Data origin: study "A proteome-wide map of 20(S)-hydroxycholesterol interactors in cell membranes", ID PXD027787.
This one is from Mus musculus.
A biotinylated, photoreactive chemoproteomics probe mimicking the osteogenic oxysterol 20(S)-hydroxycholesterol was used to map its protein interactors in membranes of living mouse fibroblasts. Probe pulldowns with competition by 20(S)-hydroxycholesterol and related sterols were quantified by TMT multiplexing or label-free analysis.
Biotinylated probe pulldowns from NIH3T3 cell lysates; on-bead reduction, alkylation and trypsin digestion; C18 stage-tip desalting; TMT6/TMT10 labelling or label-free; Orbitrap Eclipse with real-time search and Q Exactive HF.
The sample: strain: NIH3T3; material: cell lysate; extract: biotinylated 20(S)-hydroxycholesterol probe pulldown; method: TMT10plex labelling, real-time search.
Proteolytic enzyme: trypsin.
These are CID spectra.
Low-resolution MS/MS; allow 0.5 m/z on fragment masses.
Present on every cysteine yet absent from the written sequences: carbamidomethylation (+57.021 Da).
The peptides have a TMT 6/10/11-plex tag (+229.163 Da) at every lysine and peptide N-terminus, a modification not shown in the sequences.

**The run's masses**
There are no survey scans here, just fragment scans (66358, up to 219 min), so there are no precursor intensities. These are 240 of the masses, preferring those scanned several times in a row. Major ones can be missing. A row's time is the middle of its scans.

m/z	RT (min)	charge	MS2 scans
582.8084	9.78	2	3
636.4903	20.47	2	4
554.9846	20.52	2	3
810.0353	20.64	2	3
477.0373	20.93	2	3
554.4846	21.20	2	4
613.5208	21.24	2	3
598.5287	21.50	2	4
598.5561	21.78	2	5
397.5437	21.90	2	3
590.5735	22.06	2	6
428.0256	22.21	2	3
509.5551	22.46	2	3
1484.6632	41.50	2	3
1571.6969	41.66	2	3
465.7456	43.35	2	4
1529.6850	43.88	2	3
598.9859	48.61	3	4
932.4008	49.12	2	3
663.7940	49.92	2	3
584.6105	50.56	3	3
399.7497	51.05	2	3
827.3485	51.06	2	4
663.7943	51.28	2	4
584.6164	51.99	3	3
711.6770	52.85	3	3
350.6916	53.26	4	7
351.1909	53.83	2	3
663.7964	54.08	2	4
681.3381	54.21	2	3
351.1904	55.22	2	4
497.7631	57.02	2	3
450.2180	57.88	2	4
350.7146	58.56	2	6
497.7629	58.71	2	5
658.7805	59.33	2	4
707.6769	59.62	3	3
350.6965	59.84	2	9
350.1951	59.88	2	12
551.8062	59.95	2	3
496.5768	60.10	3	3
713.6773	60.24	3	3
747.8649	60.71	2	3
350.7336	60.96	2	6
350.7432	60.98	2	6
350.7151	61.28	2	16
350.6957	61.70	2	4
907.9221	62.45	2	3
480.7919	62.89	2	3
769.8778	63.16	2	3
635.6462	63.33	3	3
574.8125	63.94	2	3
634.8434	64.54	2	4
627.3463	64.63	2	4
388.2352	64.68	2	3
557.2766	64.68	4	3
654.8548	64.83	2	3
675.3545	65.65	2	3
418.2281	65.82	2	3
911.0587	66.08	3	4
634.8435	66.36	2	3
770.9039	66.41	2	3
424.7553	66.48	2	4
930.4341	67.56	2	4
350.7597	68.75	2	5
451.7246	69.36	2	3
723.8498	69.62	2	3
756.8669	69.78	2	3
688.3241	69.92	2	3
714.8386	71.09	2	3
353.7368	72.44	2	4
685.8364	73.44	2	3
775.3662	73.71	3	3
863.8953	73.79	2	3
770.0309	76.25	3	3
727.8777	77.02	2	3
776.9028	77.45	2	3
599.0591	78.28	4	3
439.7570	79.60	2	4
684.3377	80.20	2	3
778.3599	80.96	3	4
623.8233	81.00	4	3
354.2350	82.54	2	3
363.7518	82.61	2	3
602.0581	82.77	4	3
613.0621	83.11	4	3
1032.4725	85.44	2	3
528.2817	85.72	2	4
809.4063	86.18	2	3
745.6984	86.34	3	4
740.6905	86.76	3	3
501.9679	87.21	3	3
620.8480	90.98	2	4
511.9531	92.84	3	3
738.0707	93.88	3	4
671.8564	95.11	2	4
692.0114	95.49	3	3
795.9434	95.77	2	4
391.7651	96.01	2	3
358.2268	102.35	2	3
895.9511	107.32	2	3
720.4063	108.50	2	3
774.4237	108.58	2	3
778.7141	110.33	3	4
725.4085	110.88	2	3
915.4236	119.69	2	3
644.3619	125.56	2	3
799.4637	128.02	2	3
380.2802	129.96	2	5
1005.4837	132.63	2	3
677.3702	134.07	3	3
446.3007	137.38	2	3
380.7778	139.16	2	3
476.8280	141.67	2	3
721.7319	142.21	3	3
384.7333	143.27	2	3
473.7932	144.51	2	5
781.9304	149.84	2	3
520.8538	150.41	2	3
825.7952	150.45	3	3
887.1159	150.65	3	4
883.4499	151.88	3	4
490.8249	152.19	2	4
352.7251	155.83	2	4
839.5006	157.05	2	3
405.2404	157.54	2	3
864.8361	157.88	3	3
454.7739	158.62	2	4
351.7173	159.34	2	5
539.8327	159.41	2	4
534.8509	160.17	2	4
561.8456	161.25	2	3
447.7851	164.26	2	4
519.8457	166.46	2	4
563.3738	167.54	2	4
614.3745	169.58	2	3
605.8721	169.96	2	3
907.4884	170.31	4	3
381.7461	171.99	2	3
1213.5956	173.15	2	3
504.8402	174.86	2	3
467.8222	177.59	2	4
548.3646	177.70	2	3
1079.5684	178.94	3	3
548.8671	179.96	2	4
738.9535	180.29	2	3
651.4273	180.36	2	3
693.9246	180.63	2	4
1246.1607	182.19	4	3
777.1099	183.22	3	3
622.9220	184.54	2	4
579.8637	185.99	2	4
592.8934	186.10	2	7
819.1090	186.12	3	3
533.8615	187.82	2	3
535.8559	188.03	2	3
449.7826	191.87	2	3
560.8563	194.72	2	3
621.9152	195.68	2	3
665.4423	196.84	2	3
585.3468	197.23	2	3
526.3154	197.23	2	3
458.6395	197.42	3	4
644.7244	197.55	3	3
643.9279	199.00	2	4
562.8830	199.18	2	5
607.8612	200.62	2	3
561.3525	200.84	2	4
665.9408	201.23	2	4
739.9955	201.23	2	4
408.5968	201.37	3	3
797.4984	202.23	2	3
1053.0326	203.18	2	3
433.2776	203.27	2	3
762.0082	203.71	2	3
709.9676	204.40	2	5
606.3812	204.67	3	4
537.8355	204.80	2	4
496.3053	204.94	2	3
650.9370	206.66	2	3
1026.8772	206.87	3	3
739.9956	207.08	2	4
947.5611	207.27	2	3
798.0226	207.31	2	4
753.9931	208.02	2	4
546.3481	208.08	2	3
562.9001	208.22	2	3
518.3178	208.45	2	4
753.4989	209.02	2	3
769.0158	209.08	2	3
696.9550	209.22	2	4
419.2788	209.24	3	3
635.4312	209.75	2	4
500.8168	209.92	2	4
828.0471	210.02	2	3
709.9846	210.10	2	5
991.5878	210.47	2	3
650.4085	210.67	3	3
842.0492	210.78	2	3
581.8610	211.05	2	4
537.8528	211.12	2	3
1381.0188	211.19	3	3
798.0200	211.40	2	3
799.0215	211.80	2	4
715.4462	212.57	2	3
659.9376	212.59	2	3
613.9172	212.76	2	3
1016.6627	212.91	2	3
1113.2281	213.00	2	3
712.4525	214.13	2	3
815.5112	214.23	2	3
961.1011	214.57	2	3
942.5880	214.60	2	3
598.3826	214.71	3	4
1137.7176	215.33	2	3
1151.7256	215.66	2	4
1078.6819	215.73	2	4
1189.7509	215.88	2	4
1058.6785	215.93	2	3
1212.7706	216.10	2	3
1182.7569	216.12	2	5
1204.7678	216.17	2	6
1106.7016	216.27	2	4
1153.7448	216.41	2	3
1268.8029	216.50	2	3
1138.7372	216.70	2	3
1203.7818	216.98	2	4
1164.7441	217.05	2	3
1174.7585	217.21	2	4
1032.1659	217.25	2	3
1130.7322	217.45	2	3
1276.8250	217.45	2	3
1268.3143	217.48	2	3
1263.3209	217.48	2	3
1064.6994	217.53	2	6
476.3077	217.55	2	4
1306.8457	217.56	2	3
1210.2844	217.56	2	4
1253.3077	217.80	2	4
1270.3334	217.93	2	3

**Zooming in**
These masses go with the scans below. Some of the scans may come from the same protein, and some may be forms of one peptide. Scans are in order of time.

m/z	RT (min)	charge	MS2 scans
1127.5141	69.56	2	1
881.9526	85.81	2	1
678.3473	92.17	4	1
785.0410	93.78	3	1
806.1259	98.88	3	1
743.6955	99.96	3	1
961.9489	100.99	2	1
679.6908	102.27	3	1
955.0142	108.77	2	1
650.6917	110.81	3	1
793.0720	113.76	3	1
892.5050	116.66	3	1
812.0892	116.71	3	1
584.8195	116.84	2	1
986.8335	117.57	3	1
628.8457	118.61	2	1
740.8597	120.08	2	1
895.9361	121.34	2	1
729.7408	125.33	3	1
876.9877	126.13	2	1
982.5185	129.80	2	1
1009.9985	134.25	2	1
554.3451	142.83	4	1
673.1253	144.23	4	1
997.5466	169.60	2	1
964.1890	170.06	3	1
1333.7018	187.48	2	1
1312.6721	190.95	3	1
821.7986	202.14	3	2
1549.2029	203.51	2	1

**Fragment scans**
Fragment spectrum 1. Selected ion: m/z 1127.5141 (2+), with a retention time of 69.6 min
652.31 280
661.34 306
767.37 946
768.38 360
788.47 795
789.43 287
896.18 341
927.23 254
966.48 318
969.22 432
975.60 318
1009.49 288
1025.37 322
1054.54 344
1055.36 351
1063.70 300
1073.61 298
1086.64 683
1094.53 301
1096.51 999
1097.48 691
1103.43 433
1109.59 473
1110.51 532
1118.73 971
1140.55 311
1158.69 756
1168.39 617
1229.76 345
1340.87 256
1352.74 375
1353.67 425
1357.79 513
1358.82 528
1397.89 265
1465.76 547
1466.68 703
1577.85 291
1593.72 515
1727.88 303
Annotated peaks:
y6	767.37
y8 +EE	1025.37
y9 +A	1096.51
y12 +GQA	1352.74
y13 +L	1465.76
y14 +Q	1593.72
y18²⁺	969.22
b6	788.47
b9 +LGQ	1086.64
b12 +AAE	1357.79
b12-NH3	1340.87
y6+i	768.38
b6+i	789.43
y9+i	1097.48
b12+i	1358.82
First choice: SGTGQQLGQAAEESNCCAR with an M+1 precursor - high

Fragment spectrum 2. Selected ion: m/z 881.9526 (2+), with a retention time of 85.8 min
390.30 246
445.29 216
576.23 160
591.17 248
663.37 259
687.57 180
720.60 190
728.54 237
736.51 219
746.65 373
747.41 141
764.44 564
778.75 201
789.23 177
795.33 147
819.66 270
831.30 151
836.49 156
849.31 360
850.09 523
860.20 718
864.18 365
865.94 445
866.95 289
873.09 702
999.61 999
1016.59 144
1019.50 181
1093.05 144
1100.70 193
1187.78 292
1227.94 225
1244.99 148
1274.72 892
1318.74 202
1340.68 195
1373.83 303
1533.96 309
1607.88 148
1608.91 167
Annotated peaks:
y4	445.29
y10	999.61
y11 +T	1100.70
y12 +S	1187.78
y13 +S	1274.72
y14 +V	1373.83
b1 +C	390.30
b4 +VSS	663.37
b5 +T	764.44
b11	1318.74
a5	736.51
y6 or y14²⁺	687.57
p-H2O²⁺	873.09
First choice: CVSSTPAGSIEAQAR - high

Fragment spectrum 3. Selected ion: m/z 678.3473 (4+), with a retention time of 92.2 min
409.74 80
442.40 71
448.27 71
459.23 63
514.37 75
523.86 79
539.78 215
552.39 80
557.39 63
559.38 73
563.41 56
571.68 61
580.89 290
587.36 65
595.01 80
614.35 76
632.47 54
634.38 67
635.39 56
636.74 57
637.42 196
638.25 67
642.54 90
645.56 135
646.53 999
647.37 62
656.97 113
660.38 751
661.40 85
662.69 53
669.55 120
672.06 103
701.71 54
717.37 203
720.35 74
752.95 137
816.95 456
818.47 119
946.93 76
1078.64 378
Annotated peaks:
y4	552.39
y6 +HE	818.47
y6²⁺	409.74
y8 +PY	1078.64
y8²⁺	539.78
b1 +K	587.36
b3 +GG	701.71
b6²⁺ +SEE	523.86
b7²⁺ +N	580.89
b8²⁺ +L	637.42
b9²⁺ +C	717.37
b10²⁺ +A	752.95
b11²⁺ +Q	816.95
y9-H2O²⁺	595.01
First choice: KGGSEENLCAQPYHEIYTR - high

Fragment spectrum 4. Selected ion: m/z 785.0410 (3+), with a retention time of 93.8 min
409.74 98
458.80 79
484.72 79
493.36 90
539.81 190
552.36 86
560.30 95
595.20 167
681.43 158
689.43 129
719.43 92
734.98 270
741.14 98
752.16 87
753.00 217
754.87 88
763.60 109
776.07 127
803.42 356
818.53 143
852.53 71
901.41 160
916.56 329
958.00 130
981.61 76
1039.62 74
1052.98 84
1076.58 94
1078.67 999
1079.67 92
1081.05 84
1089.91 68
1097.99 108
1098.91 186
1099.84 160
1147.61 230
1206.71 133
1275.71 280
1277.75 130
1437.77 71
Compared with scan 3, the neutral mass is about 357.26 Da lighter. Recurring here: scan 3's y4, y6, y6²⁺, y8 and y8²⁺. Shifted by that mass, divided by the ion's charge: scan 3's b8²⁺ to 458.80 (b7²⁺ here).
Annotated peaks:
y4	552.36
y5 +E	681.43
y6 +H	818.53
y6²⁺	409.74
y7 +Y	981.61
y8 +P	1078.67
y8²⁺	539.81
y9 +Q	1206.71
y10 +A	1277.75
y11 +C	1437.77
y11²⁺	719.43
y12²⁺ +L	776.07
b4	560.30
b5 +E	689.43
b6 +N	803.42
b7 +L	916.56
b7²⁺	458.80
b8 +C	1076.58
b9 +A	1147.61
b10 +Q	1275.71
b14²⁺	901.41
b15²⁺ +I	958.00
b16²⁺ +Y	1039.62
b17²⁺ +T	1089.91
b17-H2O²⁺	1081.05
y8+i	1079.67
First choice: GGSEENLCAQPYHEIYTR - high

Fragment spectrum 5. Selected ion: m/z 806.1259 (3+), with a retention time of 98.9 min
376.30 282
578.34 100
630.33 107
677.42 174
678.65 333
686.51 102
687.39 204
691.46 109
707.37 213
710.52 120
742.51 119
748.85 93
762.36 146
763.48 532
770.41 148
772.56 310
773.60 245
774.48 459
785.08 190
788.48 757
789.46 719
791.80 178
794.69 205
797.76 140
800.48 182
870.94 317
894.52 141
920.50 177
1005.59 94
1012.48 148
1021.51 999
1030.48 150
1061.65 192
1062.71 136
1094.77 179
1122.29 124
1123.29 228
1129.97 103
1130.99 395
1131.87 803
Annotated peaks:
y1 +K	376.30
y3 +SD	578.34
y4 +V	677.42
y8	1061.65
y13²⁺	894.52
y16²⁺ +GTN	1030.48
b5	630.33
b6 +G	687.39
b7 +L	800.48
b10²⁺ +PTK	678.65
b11²⁺ +G	707.37
b14²⁺ +PTE	870.94
b15²⁺ +V	920.50
b17²⁺ +SD	1021.51
y5-H2O	788.48
y8+i	1062.71
First choice: GAGTNGLPTKGPTEVSDK - high

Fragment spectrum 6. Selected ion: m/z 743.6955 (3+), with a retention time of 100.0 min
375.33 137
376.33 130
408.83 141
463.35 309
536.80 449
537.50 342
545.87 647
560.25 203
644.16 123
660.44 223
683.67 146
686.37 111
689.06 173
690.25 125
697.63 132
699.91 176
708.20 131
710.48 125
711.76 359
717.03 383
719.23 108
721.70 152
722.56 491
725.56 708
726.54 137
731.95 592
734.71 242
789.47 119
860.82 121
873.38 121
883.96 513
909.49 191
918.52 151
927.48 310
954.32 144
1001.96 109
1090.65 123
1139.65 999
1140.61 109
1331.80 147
Annotated peaks:
y2 +SK	463.35
y7	1090.65
y7²⁺	545.87
b4	710.48
b6 +ED	954.32
b8 +GQ	1139.65
b10²⁺ +PW	711.76
b13²⁺ +ENT	883.96
b14²⁺ +S	927.48
y4-H2O	660.44
y5-H2O	789.47
b14-H2O²⁺	918.52
b8+i	1140.61
First choice: YSETEDGQPWENTSK - fairly high

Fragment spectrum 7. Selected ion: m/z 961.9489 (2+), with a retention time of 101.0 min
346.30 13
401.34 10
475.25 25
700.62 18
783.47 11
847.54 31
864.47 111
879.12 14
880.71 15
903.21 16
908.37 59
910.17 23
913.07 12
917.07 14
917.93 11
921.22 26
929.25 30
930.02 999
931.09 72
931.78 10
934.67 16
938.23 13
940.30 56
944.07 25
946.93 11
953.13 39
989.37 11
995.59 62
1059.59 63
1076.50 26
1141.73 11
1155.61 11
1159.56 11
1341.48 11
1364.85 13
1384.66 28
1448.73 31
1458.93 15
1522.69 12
Annotated peaks:
y6	864.47
y8 +PD	1076.50
y11 +PQM[Oxidation]	1448.73
b3 +GST	475.25
b6 +PQM[Oxidation]	847.54
b8 +PD	1059.59
a2	346.30
p-H2O²⁺	953.13
First choice: GSTPQM[Oxidation]PDWYNPER - fairly high

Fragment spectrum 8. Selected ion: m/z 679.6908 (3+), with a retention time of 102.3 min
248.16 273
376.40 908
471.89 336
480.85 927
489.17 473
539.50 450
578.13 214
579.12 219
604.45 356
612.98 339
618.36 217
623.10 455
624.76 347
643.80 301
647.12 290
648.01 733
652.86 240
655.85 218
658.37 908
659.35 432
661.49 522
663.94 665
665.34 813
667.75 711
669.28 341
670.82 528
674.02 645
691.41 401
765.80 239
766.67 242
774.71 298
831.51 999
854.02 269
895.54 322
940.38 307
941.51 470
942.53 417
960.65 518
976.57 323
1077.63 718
Annotated peaks:
y1 +K	376.40
y3 +DI	604.45
y4 +S	691.41
y7 +PAT	960.65
y7²⁺	480.85
b6	976.57
b7 +T	1077.63
b7²⁺	539.50
b13²⁺	831.51
b8-H2O²⁺	579.12
b12-H2O²⁺	765.80
b12²⁺ or y5-H2O	774.71
First choice: NTELCETPATSDIK - fairly high

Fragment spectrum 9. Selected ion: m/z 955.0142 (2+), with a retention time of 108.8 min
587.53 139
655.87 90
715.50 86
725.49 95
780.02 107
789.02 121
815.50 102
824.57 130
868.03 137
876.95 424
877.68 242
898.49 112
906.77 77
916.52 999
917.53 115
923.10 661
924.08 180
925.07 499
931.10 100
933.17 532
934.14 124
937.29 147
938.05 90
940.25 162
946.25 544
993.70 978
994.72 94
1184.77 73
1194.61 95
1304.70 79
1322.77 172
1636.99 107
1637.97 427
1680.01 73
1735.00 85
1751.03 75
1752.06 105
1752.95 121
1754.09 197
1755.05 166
Annotated peaks:
y8	916.52
y10 +YD	1194.61
y11 +Q	1322.77
b1 +K	587.53
b2 +Q	715.50
b4 +YD	993.70
b9²⁺	789.02
b10²⁺ +A	824.57
b11 +S	1735.00
b11²⁺	868.03
y8-H2O	898.49
y11-H2O	1304.70
p-H2O²⁺	946.25
y8+i	917.53
b4+i	994.72
First choice: KQYDSFTFTASR - high

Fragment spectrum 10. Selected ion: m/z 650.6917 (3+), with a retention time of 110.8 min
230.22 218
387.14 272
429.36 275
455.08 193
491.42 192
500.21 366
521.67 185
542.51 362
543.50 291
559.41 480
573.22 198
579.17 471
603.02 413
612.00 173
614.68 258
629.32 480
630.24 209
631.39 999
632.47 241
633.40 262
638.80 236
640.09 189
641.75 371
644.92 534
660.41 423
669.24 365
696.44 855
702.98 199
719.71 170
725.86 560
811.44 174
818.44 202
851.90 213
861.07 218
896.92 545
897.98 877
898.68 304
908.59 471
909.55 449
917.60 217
Annotated peaks:
y4	631.39
y10²⁺	696.44
b3 +LTD	559.41
b5 +CV	818.44
b6 +V	917.60
b8²⁺ +MR	603.02
b9²⁺ +D	660.41
p-H2O³⁺	644.92
y4+i	632.47
First choice: LTDCVVMRDPASK - low

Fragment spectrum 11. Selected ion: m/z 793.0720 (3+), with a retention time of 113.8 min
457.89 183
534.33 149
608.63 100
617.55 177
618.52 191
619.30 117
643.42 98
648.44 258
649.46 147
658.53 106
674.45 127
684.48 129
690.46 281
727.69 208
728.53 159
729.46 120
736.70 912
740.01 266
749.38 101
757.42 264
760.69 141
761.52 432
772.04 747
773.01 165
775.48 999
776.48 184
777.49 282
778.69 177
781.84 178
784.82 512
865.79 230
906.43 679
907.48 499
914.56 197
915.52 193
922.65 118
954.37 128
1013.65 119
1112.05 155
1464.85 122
Annotated peaks:
y3 +TGK	534.33
y4 +N	648.44
y5 +E	777.49
y6 +H	914.56
y6²⁺	457.89
y7 +V	1013.65
y11²⁺	736.70
b7	906.43
b14²⁺	865.79
b15²⁺ +N	922.65
y11-H2O²⁺	727.69
b10-H2O²⁺	617.55
y5+i	778.69
b7+i	907.48
First choice: SESSGNDPFTIVHENTGK - fairly high

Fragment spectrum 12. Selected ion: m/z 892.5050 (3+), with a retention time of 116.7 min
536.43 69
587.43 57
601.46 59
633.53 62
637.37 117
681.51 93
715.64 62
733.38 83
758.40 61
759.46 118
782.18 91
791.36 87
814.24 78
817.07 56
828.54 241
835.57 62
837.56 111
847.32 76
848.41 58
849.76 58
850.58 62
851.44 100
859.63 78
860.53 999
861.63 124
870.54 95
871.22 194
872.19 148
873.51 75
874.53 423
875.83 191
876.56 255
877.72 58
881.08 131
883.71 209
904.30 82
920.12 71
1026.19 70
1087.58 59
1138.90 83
Annotated peaks:
y2 +CK	536.43
y5 +SVD	837.56
b11²⁺	814.24
b12²⁺ +L	870.54
b13²⁺ +V	920.12
y4-NH3	733.38
y9-H2O²⁺	637.37
First choice: TPTKPSSLNNQLVSVDCK - fairly high

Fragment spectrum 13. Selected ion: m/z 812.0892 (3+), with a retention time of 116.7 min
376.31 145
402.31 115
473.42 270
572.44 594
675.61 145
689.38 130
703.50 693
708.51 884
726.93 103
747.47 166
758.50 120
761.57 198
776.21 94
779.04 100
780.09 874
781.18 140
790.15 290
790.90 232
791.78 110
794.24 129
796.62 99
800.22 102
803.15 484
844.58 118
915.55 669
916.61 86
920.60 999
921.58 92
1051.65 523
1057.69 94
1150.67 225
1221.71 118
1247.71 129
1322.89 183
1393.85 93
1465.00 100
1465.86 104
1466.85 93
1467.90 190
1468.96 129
Annotated peaks:
y1 +K	376.31
y7	1057.69
y10²⁺ +KLC	844.58
b5	747.47
b8²⁺ +KLC	689.38
First choice: DAESDKLCPPDEGWK - low

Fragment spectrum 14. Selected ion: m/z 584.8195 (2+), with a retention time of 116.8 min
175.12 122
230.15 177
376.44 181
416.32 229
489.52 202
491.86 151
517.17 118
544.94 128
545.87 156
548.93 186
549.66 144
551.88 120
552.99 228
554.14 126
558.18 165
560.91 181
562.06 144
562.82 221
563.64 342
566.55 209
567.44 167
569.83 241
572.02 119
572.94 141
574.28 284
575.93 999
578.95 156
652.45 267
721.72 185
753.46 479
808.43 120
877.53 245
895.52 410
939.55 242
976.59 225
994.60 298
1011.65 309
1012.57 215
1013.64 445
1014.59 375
Annotated peaks:
y1 +R	175.12
y6	652.45
y7 +T	753.46
b1 +W	416.32
b3 +TG	574.28
b5 +FS	808.43
b6 +S	895.52
b7 +V	994.60
b6-H2O	877.53
b7-H2O	976.59
p-H2O²⁺	575.93
First choice: WTGFSSVR - high

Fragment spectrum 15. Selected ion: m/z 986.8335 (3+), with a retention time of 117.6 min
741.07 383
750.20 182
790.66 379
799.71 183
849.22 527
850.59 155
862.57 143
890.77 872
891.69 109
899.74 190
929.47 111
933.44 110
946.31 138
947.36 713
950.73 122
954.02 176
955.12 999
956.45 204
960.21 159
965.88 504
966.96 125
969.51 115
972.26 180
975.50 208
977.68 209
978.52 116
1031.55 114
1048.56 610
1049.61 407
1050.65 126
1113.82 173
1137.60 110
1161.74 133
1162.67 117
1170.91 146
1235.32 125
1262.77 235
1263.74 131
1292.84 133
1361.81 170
Annotated peaks:
y5	862.57
y7 +AD	1048.56
y8 +I	1161.74
y9 +T	1262.77
y10 +V	1361.81
b11²⁺	750.20
b12²⁺ +V	799.71
b13²⁺ +V	849.22
b14²⁺ +T	899.74
b15²⁺ +I	956.45
b18²⁺ +ADE	1113.82
b19²⁺ +N	1170.91
b20²⁺ +E	1235.32
y7-NH3	1031.55
b6-H2O	969.51
b11-H2O²⁺	741.07
b12-H2O²⁺	790.66
b14-H2O²⁺	890.77
y6 or y16-H2O²⁺	977.68
y7+i	1049.61
y8+i	1162.67
y9+i	1263.74
First choice: QVCQELDHSATVVTIADENENK - high

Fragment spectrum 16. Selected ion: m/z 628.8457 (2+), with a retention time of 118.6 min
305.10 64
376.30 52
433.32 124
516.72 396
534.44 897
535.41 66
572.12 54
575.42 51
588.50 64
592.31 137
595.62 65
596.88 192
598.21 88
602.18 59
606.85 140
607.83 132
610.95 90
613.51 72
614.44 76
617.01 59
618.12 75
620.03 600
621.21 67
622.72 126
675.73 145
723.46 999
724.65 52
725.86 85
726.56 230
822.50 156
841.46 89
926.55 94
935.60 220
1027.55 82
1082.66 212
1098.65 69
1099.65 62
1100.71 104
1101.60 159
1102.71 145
Annotated peaks:
y4	534.44
y7 +YND	926.55
b4	723.46
b5 +V	822.50
b6 +L	935.60
b7 +F	1082.66
p-H2O²⁺	620.03
y4+i	535.41
b4+i	724.65
First choice: TYNDVLFR - high

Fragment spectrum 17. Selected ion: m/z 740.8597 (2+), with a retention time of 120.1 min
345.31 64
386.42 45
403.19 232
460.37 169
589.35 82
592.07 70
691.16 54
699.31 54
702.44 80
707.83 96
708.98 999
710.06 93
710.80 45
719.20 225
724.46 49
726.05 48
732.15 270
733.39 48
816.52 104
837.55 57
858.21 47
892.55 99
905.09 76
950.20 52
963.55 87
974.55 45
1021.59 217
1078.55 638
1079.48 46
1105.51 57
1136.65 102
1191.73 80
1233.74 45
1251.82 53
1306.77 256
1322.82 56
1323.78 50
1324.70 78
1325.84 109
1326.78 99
Annotated peaks:
y3 +LDR	403.19
y7	892.55
y8 +E	1021.59
y9 +D	1136.65
b1 +D	345.31
b2 +D	460.37
b3 +E	589.35
b4 +L	702.44
b5 +N	816.52
b6 +F	963.55
b7 +D	1078.55
b8 +L	1191.73
b9 +D	1306.77
y3-NH3	386.42
p-H2O²⁺	732.15
b7+i	1079.48
First choice: DDELNFDLDR - high

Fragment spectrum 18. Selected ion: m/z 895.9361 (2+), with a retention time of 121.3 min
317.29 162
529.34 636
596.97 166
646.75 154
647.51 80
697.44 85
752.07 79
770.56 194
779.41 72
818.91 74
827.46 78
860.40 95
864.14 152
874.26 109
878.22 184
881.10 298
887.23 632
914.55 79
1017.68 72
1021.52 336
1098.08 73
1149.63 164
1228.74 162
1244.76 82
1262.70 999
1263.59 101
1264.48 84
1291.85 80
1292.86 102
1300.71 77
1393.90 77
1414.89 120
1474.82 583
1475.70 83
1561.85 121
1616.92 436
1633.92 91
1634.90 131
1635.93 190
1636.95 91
Annotated peaks:
y8	1021.52
y9 +Q	1149.63
y10 +L	1262.70
y12 +PD	1474.82
b1 +S	317.29
b3 +PD	529.34
b5 +LQ	770.56
b6 +G	827.46
b7 +S	914.55
b9 +WQ	1228.74
b10 +W	1414.89
b12 +SD	1616.92
y6-NH3	860.40
y10-H2O	1244.76
p-H2O²⁺	887.23
y10+i	1263.59
y12+i	1475.70
First choice: SPDLQGSWQWSDR - high

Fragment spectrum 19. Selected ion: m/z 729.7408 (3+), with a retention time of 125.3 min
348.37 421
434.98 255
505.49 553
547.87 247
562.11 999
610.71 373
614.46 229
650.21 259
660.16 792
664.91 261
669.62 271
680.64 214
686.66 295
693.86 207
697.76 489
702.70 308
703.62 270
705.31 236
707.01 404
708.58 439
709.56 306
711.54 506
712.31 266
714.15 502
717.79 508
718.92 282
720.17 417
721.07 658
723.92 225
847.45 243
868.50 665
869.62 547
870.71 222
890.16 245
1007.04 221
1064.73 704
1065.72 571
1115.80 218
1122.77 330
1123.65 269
Annotated peaks:
y7	868.50
y7²⁺	434.98
y9 +PV	1064.73
b4²⁺	348.37
b7²⁺ +NEA	505.49
b8 +L	1122.77
b8²⁺	562.11
b9²⁺ +P	610.71
b10²⁺ +V	660.16
b11²⁺ +P	708.58
b16²⁺	1007.04
y12-H2O²⁺	680.64
y9+i	1065.72
b8+i	1123.65
First choice: RPPDNEALPVPFLHAQR with an M+1 precursor - low

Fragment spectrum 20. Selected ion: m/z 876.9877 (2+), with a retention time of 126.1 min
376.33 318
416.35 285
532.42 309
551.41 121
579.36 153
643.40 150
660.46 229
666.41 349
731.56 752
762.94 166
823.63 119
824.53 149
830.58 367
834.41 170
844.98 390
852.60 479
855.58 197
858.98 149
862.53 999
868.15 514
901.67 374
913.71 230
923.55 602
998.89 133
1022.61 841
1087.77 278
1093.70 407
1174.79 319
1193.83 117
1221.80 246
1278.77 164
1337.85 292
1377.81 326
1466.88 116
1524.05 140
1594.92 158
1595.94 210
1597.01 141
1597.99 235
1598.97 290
Annotated peaks:
y1 +K	376.33
y3 +GV	532.42
y4 +Q	660.46
y5 +A	731.56
y6 +V	830.58
y7 +A	901.67
y8 +W	1087.77
y9 +S	1174.79
y10 +Y	1337.85
y11 +E	1466.88
b2 +GE	416.35
b3 +Y	579.36
b4 +S	666.41
b5 +W	852.60
b6 +A	923.55
b7 +V	1022.61
b8 +A	1093.70
b9 +Q	1221.80
b10 +G	1278.77
b11 +V	1377.81
y4-NH3	643.40
b5-H2O	834.41
a3	551.41
a5	824.53
p-H2O²⁺	868.15
First choice: GEYSWAVAQGVK - high

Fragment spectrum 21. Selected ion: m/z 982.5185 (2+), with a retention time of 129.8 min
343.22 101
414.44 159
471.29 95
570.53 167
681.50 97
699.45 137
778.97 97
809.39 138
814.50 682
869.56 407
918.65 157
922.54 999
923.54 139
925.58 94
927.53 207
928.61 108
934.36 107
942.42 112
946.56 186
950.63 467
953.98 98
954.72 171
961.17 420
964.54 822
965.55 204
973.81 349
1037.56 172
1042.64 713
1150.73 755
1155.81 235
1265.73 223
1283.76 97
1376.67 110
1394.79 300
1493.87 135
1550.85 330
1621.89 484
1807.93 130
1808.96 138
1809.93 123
Annotated peaks:
y7	809.39
y8 +I	922.54
y9 +D	1037.56
y10 +I	1150.73
y11 +D	1265.73
y12 +E	1394.79
y13 +V	1493.87
y14 +G	1550.85
y15 +A	1621.89
b1 +I	343.22
b2 +A	414.44
b3 +G	471.29
b4 +V	570.53
b5 +E	699.45
b6 +D	814.50
b7 +I	927.53
b8 +D	1042.64
b9 +I	1155.81
b10 +Q	1283.76
y12-H2O	1376.67
b5-H2O or y6	681.50
p-H2O²⁺	973.81
y8+i	923.54
b7+i	928.61
First choice: IAGVEDIDIQANSAYR - high

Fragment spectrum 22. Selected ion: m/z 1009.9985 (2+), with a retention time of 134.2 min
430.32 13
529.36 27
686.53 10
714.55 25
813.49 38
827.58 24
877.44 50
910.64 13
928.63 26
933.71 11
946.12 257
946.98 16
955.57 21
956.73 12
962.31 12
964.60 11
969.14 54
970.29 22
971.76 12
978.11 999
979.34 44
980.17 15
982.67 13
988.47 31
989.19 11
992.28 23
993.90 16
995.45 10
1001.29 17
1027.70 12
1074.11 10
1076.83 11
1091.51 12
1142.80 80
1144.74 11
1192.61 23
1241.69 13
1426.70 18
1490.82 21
Annotated peaks:
y7	877.44
y10 +TVD	1192.61
y13 +GQI	1490.82
b3 +TVV	529.36
b5 +GQ	714.55
b6 +I	827.58
b7 +T	928.63
b8 +V	1027.70
b9 +D	1142.80
b7-H2O	910.64
First choice: TVVGQITVDMM[Oxidation]YGGM[Oxidation]R - very low; else TVVGQITVDM[Oxidation]M[Oxidation]YGGMR - very low; else TVVGQITVDM[Oxidation]MYGGM[Oxidation]R - very low

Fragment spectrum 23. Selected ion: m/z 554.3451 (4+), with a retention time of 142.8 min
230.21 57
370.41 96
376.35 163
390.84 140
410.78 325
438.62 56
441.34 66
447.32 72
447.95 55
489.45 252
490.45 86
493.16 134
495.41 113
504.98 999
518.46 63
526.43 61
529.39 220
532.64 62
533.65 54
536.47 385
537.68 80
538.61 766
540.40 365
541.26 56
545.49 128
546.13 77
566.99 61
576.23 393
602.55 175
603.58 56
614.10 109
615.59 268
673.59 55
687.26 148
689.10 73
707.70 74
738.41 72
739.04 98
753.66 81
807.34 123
Annotated peaks:
y1 +K	376.35
y2 +L	489.45
y3 +L	602.55
b6²⁺	615.59
b6³⁺	410.78
b7²⁺ +F	689.10
b8²⁺ +V	738.41
b9²⁺ +H	807.34
b9³⁺	538.61
b10³⁺ +L	576.23
b11³⁺ +L	614.10
y4²⁺ or b4-H2O²⁺	370.41
y2+i	490.45
y3+i	603.58
First choice: REEIKDFVHLLK - high

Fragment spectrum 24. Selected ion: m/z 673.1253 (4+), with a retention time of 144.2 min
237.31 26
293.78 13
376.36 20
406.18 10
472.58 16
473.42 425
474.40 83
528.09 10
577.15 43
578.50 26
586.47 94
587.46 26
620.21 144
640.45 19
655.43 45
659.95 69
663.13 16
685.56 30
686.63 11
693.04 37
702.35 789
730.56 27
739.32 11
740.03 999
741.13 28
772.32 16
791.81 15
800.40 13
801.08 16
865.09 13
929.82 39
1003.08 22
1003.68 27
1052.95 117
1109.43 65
Annotated peaks:
b11²⁺	659.95
First choice: CVSSTPAGSIEAQARVQVLEK with an M+1 precursor - medium

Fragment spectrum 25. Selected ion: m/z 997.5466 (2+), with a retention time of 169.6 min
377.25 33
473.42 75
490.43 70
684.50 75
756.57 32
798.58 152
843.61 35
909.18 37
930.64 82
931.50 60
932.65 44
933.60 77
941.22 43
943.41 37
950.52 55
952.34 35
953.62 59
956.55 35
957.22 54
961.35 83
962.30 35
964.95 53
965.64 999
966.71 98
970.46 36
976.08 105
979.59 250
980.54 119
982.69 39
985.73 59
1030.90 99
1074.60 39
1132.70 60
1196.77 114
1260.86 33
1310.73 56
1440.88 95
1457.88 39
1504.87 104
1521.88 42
Annotated peaks:
y2 +PK	473.42
y4 +PN	684.50
y5 +N	798.58
y9	1260.86
y11 +PM[Oxidation]	1504.87
b1 +F	377.25
b2 +L	490.43
b8	1196.77
b9 +N	1310.73
b11 +PN	1521.88
y7-H2O	982.69
First choice: FLPM[Oxidation]FLSDNPNPK - high

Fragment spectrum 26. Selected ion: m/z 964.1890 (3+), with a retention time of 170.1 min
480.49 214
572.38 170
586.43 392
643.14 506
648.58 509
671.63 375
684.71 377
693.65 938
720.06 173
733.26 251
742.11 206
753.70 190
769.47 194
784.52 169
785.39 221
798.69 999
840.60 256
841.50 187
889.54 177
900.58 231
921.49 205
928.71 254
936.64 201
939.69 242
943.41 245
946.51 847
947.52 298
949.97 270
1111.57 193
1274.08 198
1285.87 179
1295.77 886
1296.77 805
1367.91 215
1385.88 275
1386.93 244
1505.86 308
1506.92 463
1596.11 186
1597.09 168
Annotated peaks:
y6	769.47
y7 +A	840.60
y8 +V	939.69
y10 +GD	1111.57
y12 +PS	1295.77
y12²⁺	648.58
y14 +PL	1505.86
y14²⁺	753.70
y23²⁺	1274.08
b6²⁺	480.49
b8²⁺ +LV	586.43
b9²⁺ +I	643.14
b10 +T	1385.88
b10²⁺	693.65
b11²⁺ +P	742.11
b12 +L	1596.11
b12²⁺	798.69
b10-H2O	1367.91
y12+i	1296.77
b10+i	1386.93
b12+i	1597.09
First choice: DSLREELVITPLPSGDVAATFQFR - fairly high

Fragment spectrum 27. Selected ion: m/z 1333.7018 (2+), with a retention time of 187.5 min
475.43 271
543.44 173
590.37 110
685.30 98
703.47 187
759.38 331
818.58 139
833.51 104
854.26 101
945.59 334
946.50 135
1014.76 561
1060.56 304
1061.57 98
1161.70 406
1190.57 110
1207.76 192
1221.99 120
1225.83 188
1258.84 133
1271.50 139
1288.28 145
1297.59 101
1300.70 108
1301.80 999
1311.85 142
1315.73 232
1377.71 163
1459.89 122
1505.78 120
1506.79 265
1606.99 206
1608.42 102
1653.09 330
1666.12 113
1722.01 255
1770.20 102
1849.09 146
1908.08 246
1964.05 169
Annotated peaks:
y2 +VK	475.43
y3 +D	590.37
y4 +L	703.47
y5 +D	818.58
y7 +PV	1014.76
y8 +F	1161.70
y11 +GLQ	1459.89
y12 +F	1606.99
y13 +D	1722.01
y15 +AD	1908.08
b3 +EAL	543.44
b5 +TD	759.38
b7 +AD	945.59
b8 +D	1060.56
b9 +F	1207.76
b11 +GL	1377.71
b12 +Q	1505.78
b15 +FPV	1849.09
b16 +D	1964.05
b7+i	946.50
b8+i	1061.57
First choice: EALTDADDFGLQFPVDLDVK - high

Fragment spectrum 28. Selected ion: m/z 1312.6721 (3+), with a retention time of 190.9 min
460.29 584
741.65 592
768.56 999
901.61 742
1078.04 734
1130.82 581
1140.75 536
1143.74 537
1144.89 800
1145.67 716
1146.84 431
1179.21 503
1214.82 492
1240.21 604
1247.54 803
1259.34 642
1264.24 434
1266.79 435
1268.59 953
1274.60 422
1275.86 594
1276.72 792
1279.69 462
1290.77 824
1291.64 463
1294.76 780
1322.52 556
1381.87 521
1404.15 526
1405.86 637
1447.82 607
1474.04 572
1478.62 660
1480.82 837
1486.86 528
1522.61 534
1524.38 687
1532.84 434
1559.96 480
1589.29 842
Annotated peaks:
y4	460.29
y7 +PLA	741.65
y8 +C	901.61
y15	1559.96
b6	768.56
b24-H2O²⁺	1322.52
y12 or b23²⁺	1274.60
First choice: AVSPAIPSAPLYEEITYSGISDGLSQASCPLAGLDR with an M+1 precursor - low

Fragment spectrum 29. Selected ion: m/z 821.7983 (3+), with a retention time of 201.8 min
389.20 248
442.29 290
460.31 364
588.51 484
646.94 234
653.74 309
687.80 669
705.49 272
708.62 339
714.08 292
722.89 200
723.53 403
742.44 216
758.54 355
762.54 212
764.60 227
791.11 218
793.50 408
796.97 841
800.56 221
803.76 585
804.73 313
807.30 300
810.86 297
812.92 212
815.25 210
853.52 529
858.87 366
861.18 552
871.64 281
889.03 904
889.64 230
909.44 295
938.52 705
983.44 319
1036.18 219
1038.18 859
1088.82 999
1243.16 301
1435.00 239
Annotated peaks:
y3 +TLR	389.20
y4 +A	460.31
y5 +Q	588.51
y7 +AV	758.54
y8 +L	871.64
y14²⁺	803.76
y15²⁺ +D	861.18
b11²⁺	723.53
b12²⁺ +F	796.97
b13²⁺ +L	853.52
b14²⁺ +A	889.03
b15²⁺ +V	938.52
b17²⁺ +QA	1038.18
b18²⁺ +T	1088.82
b2 or y4-H2O	442.29
b10²⁺ or y6	687.80
First choice: LVSITDPYQQAFLAVQATLR - fairly high

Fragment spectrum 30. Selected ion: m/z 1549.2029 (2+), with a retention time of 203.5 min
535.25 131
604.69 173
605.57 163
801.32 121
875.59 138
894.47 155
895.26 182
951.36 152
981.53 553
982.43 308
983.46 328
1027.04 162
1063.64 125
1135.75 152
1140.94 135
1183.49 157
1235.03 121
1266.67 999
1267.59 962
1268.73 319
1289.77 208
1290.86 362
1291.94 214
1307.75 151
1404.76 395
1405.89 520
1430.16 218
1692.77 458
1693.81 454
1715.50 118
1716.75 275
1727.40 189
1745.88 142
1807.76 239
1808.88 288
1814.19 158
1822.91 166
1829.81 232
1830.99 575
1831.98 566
Annotated peaks:
y7	894.47
y8 +S	981.53
y10 +WV	1266.67
b7	875.59
b10 +WID	1289.77
b11 +D	1404.76
b14 +YFD	1829.81
y8+i	982.43
y10+i	1267.59
First choice: VGFAPSSWIDDYFDWVSPQSSCCR with an M+2 precursor - medium; else VGFAPSSWIDDYFDWVSPQ[Deamidated]SSCCR with an M+1 precursor - very low

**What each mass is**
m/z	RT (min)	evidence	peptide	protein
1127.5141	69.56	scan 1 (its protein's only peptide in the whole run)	SGTGQQLGQAAEESNCCAR with an M+1 precursor	Plscr3 (rests on one peptide)
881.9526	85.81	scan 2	CVSSTPAGSIEAQAR	Ptk7
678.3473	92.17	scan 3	KGGSEENLCAQPYHEIYTR	Ly75
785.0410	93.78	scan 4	GGSEENLCAQPYHEIYTR	Ly75
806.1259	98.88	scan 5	GAGTNGLPTKGPTEVSDK	UPF0729 protein C18orf32 homolog (Q91WE4)
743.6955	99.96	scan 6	YSETEDGQPWENTSK	Ly75
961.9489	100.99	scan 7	GSTPQM[Oxidation]PDWYNPER	Ly75
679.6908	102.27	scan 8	NTELCETPATSDIK	Ubxn4
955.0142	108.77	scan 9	KQYDSFTFTASR	Tmed7
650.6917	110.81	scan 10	LTDCVVMRDPASK (only a guess)	Hnrnpa2b1, if the peptide is right
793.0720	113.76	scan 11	SESSGNDPFTIVHENTGK	Ly75
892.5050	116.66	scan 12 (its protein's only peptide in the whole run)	TPTKPSSLNNQLVSVDCK	Crim1 (rests on one peptide)
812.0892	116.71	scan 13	DAESDKLCPPDEGWK (uncertain)	Ly75, if the peptide is right
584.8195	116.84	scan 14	WTGFSSVR	Ly75
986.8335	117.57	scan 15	QVCQELDHSATVVTIADENENK	Ly75
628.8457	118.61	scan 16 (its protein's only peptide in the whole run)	TYNDVLFR	Cldnd1 (rests on one peptide)
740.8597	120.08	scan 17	DDELNFDLDR	Mgrn1
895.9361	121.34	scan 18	SPDLQGSWQWSDR	Ly75
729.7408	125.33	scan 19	RPPDNEALPVPFLHAQR with an M+1 precursor (uncertain)	Pigt, if the peptide is right
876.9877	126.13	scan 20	GEYSWAVAQGVK	Ly75
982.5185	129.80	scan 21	IAGVEDIDIQANSAYR	Mgrn1
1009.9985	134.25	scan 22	TVVGQITVDMM[Oxidation]YGGM[Oxidation]R (site uncertain)	Cs
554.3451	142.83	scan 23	REEIKDFVHLLK	Ly75
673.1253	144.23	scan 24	CVSSTPAGSIEAQARVQVLEK with an M+1 precursor (uncertain)	Ptk7, if the peptide is right
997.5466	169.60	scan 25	FLPM[Oxidation]FLSDNPNPK	Npc1
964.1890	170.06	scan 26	DSLREELVITPLPSGDVAATFQFR	Pigt
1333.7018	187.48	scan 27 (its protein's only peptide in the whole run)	EALTDADDFGLQFPVDLDVK	Plscr3 (rests on one peptide)
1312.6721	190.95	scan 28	AVSPAIPSAPLYEEITYSGISDGLSQASCPLAGLDR with an M+1 precursor (uncertain)	Mgrn1, if the peptide is right
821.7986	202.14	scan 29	LVSITDPYQQAFLAVQATLR	Ly75
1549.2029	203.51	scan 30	VGFAPSSWIDDYFDWVSPQSSCCR with an M+2 precursor (uncertain)	Npc1

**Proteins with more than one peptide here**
- Scans 1 and 27: 2 peptides of Phospholipid scramblase 3 (Plscr3, Q9JIZ9). These scans cover residues 111-129 and 247-266 of its 296 residues.
- Scans 3, 4, 6, 7, 11, 14, 15, 18, 20, 23 and 29: 11 peptides of Lymphocyte antigen 75 (Ly75, Q60767). These scans cover residues 28-45, 142-160, 567-578, 691-702, 719-731, 795-808, 1093-1107, 1139-1158, 1562-1583 and 1699-1706 of its 1723 residues. Scan 13 may belong here too.
- Scans 17 and 21: 2 peptides of E3 ubiquitin-protein ligase MGRN1 (Mgrn1, Q9D074). These scans cover residues 9-24 and 185-194 of its 532 residues. Scan 28 may belong here too.
- Scans 25 and 30: 2 peptides of NPC intracellular cholesterol transporter 1 (Npc1, O35604). These scans cover residues 935-958 and 998-1010 of its 1277 residues.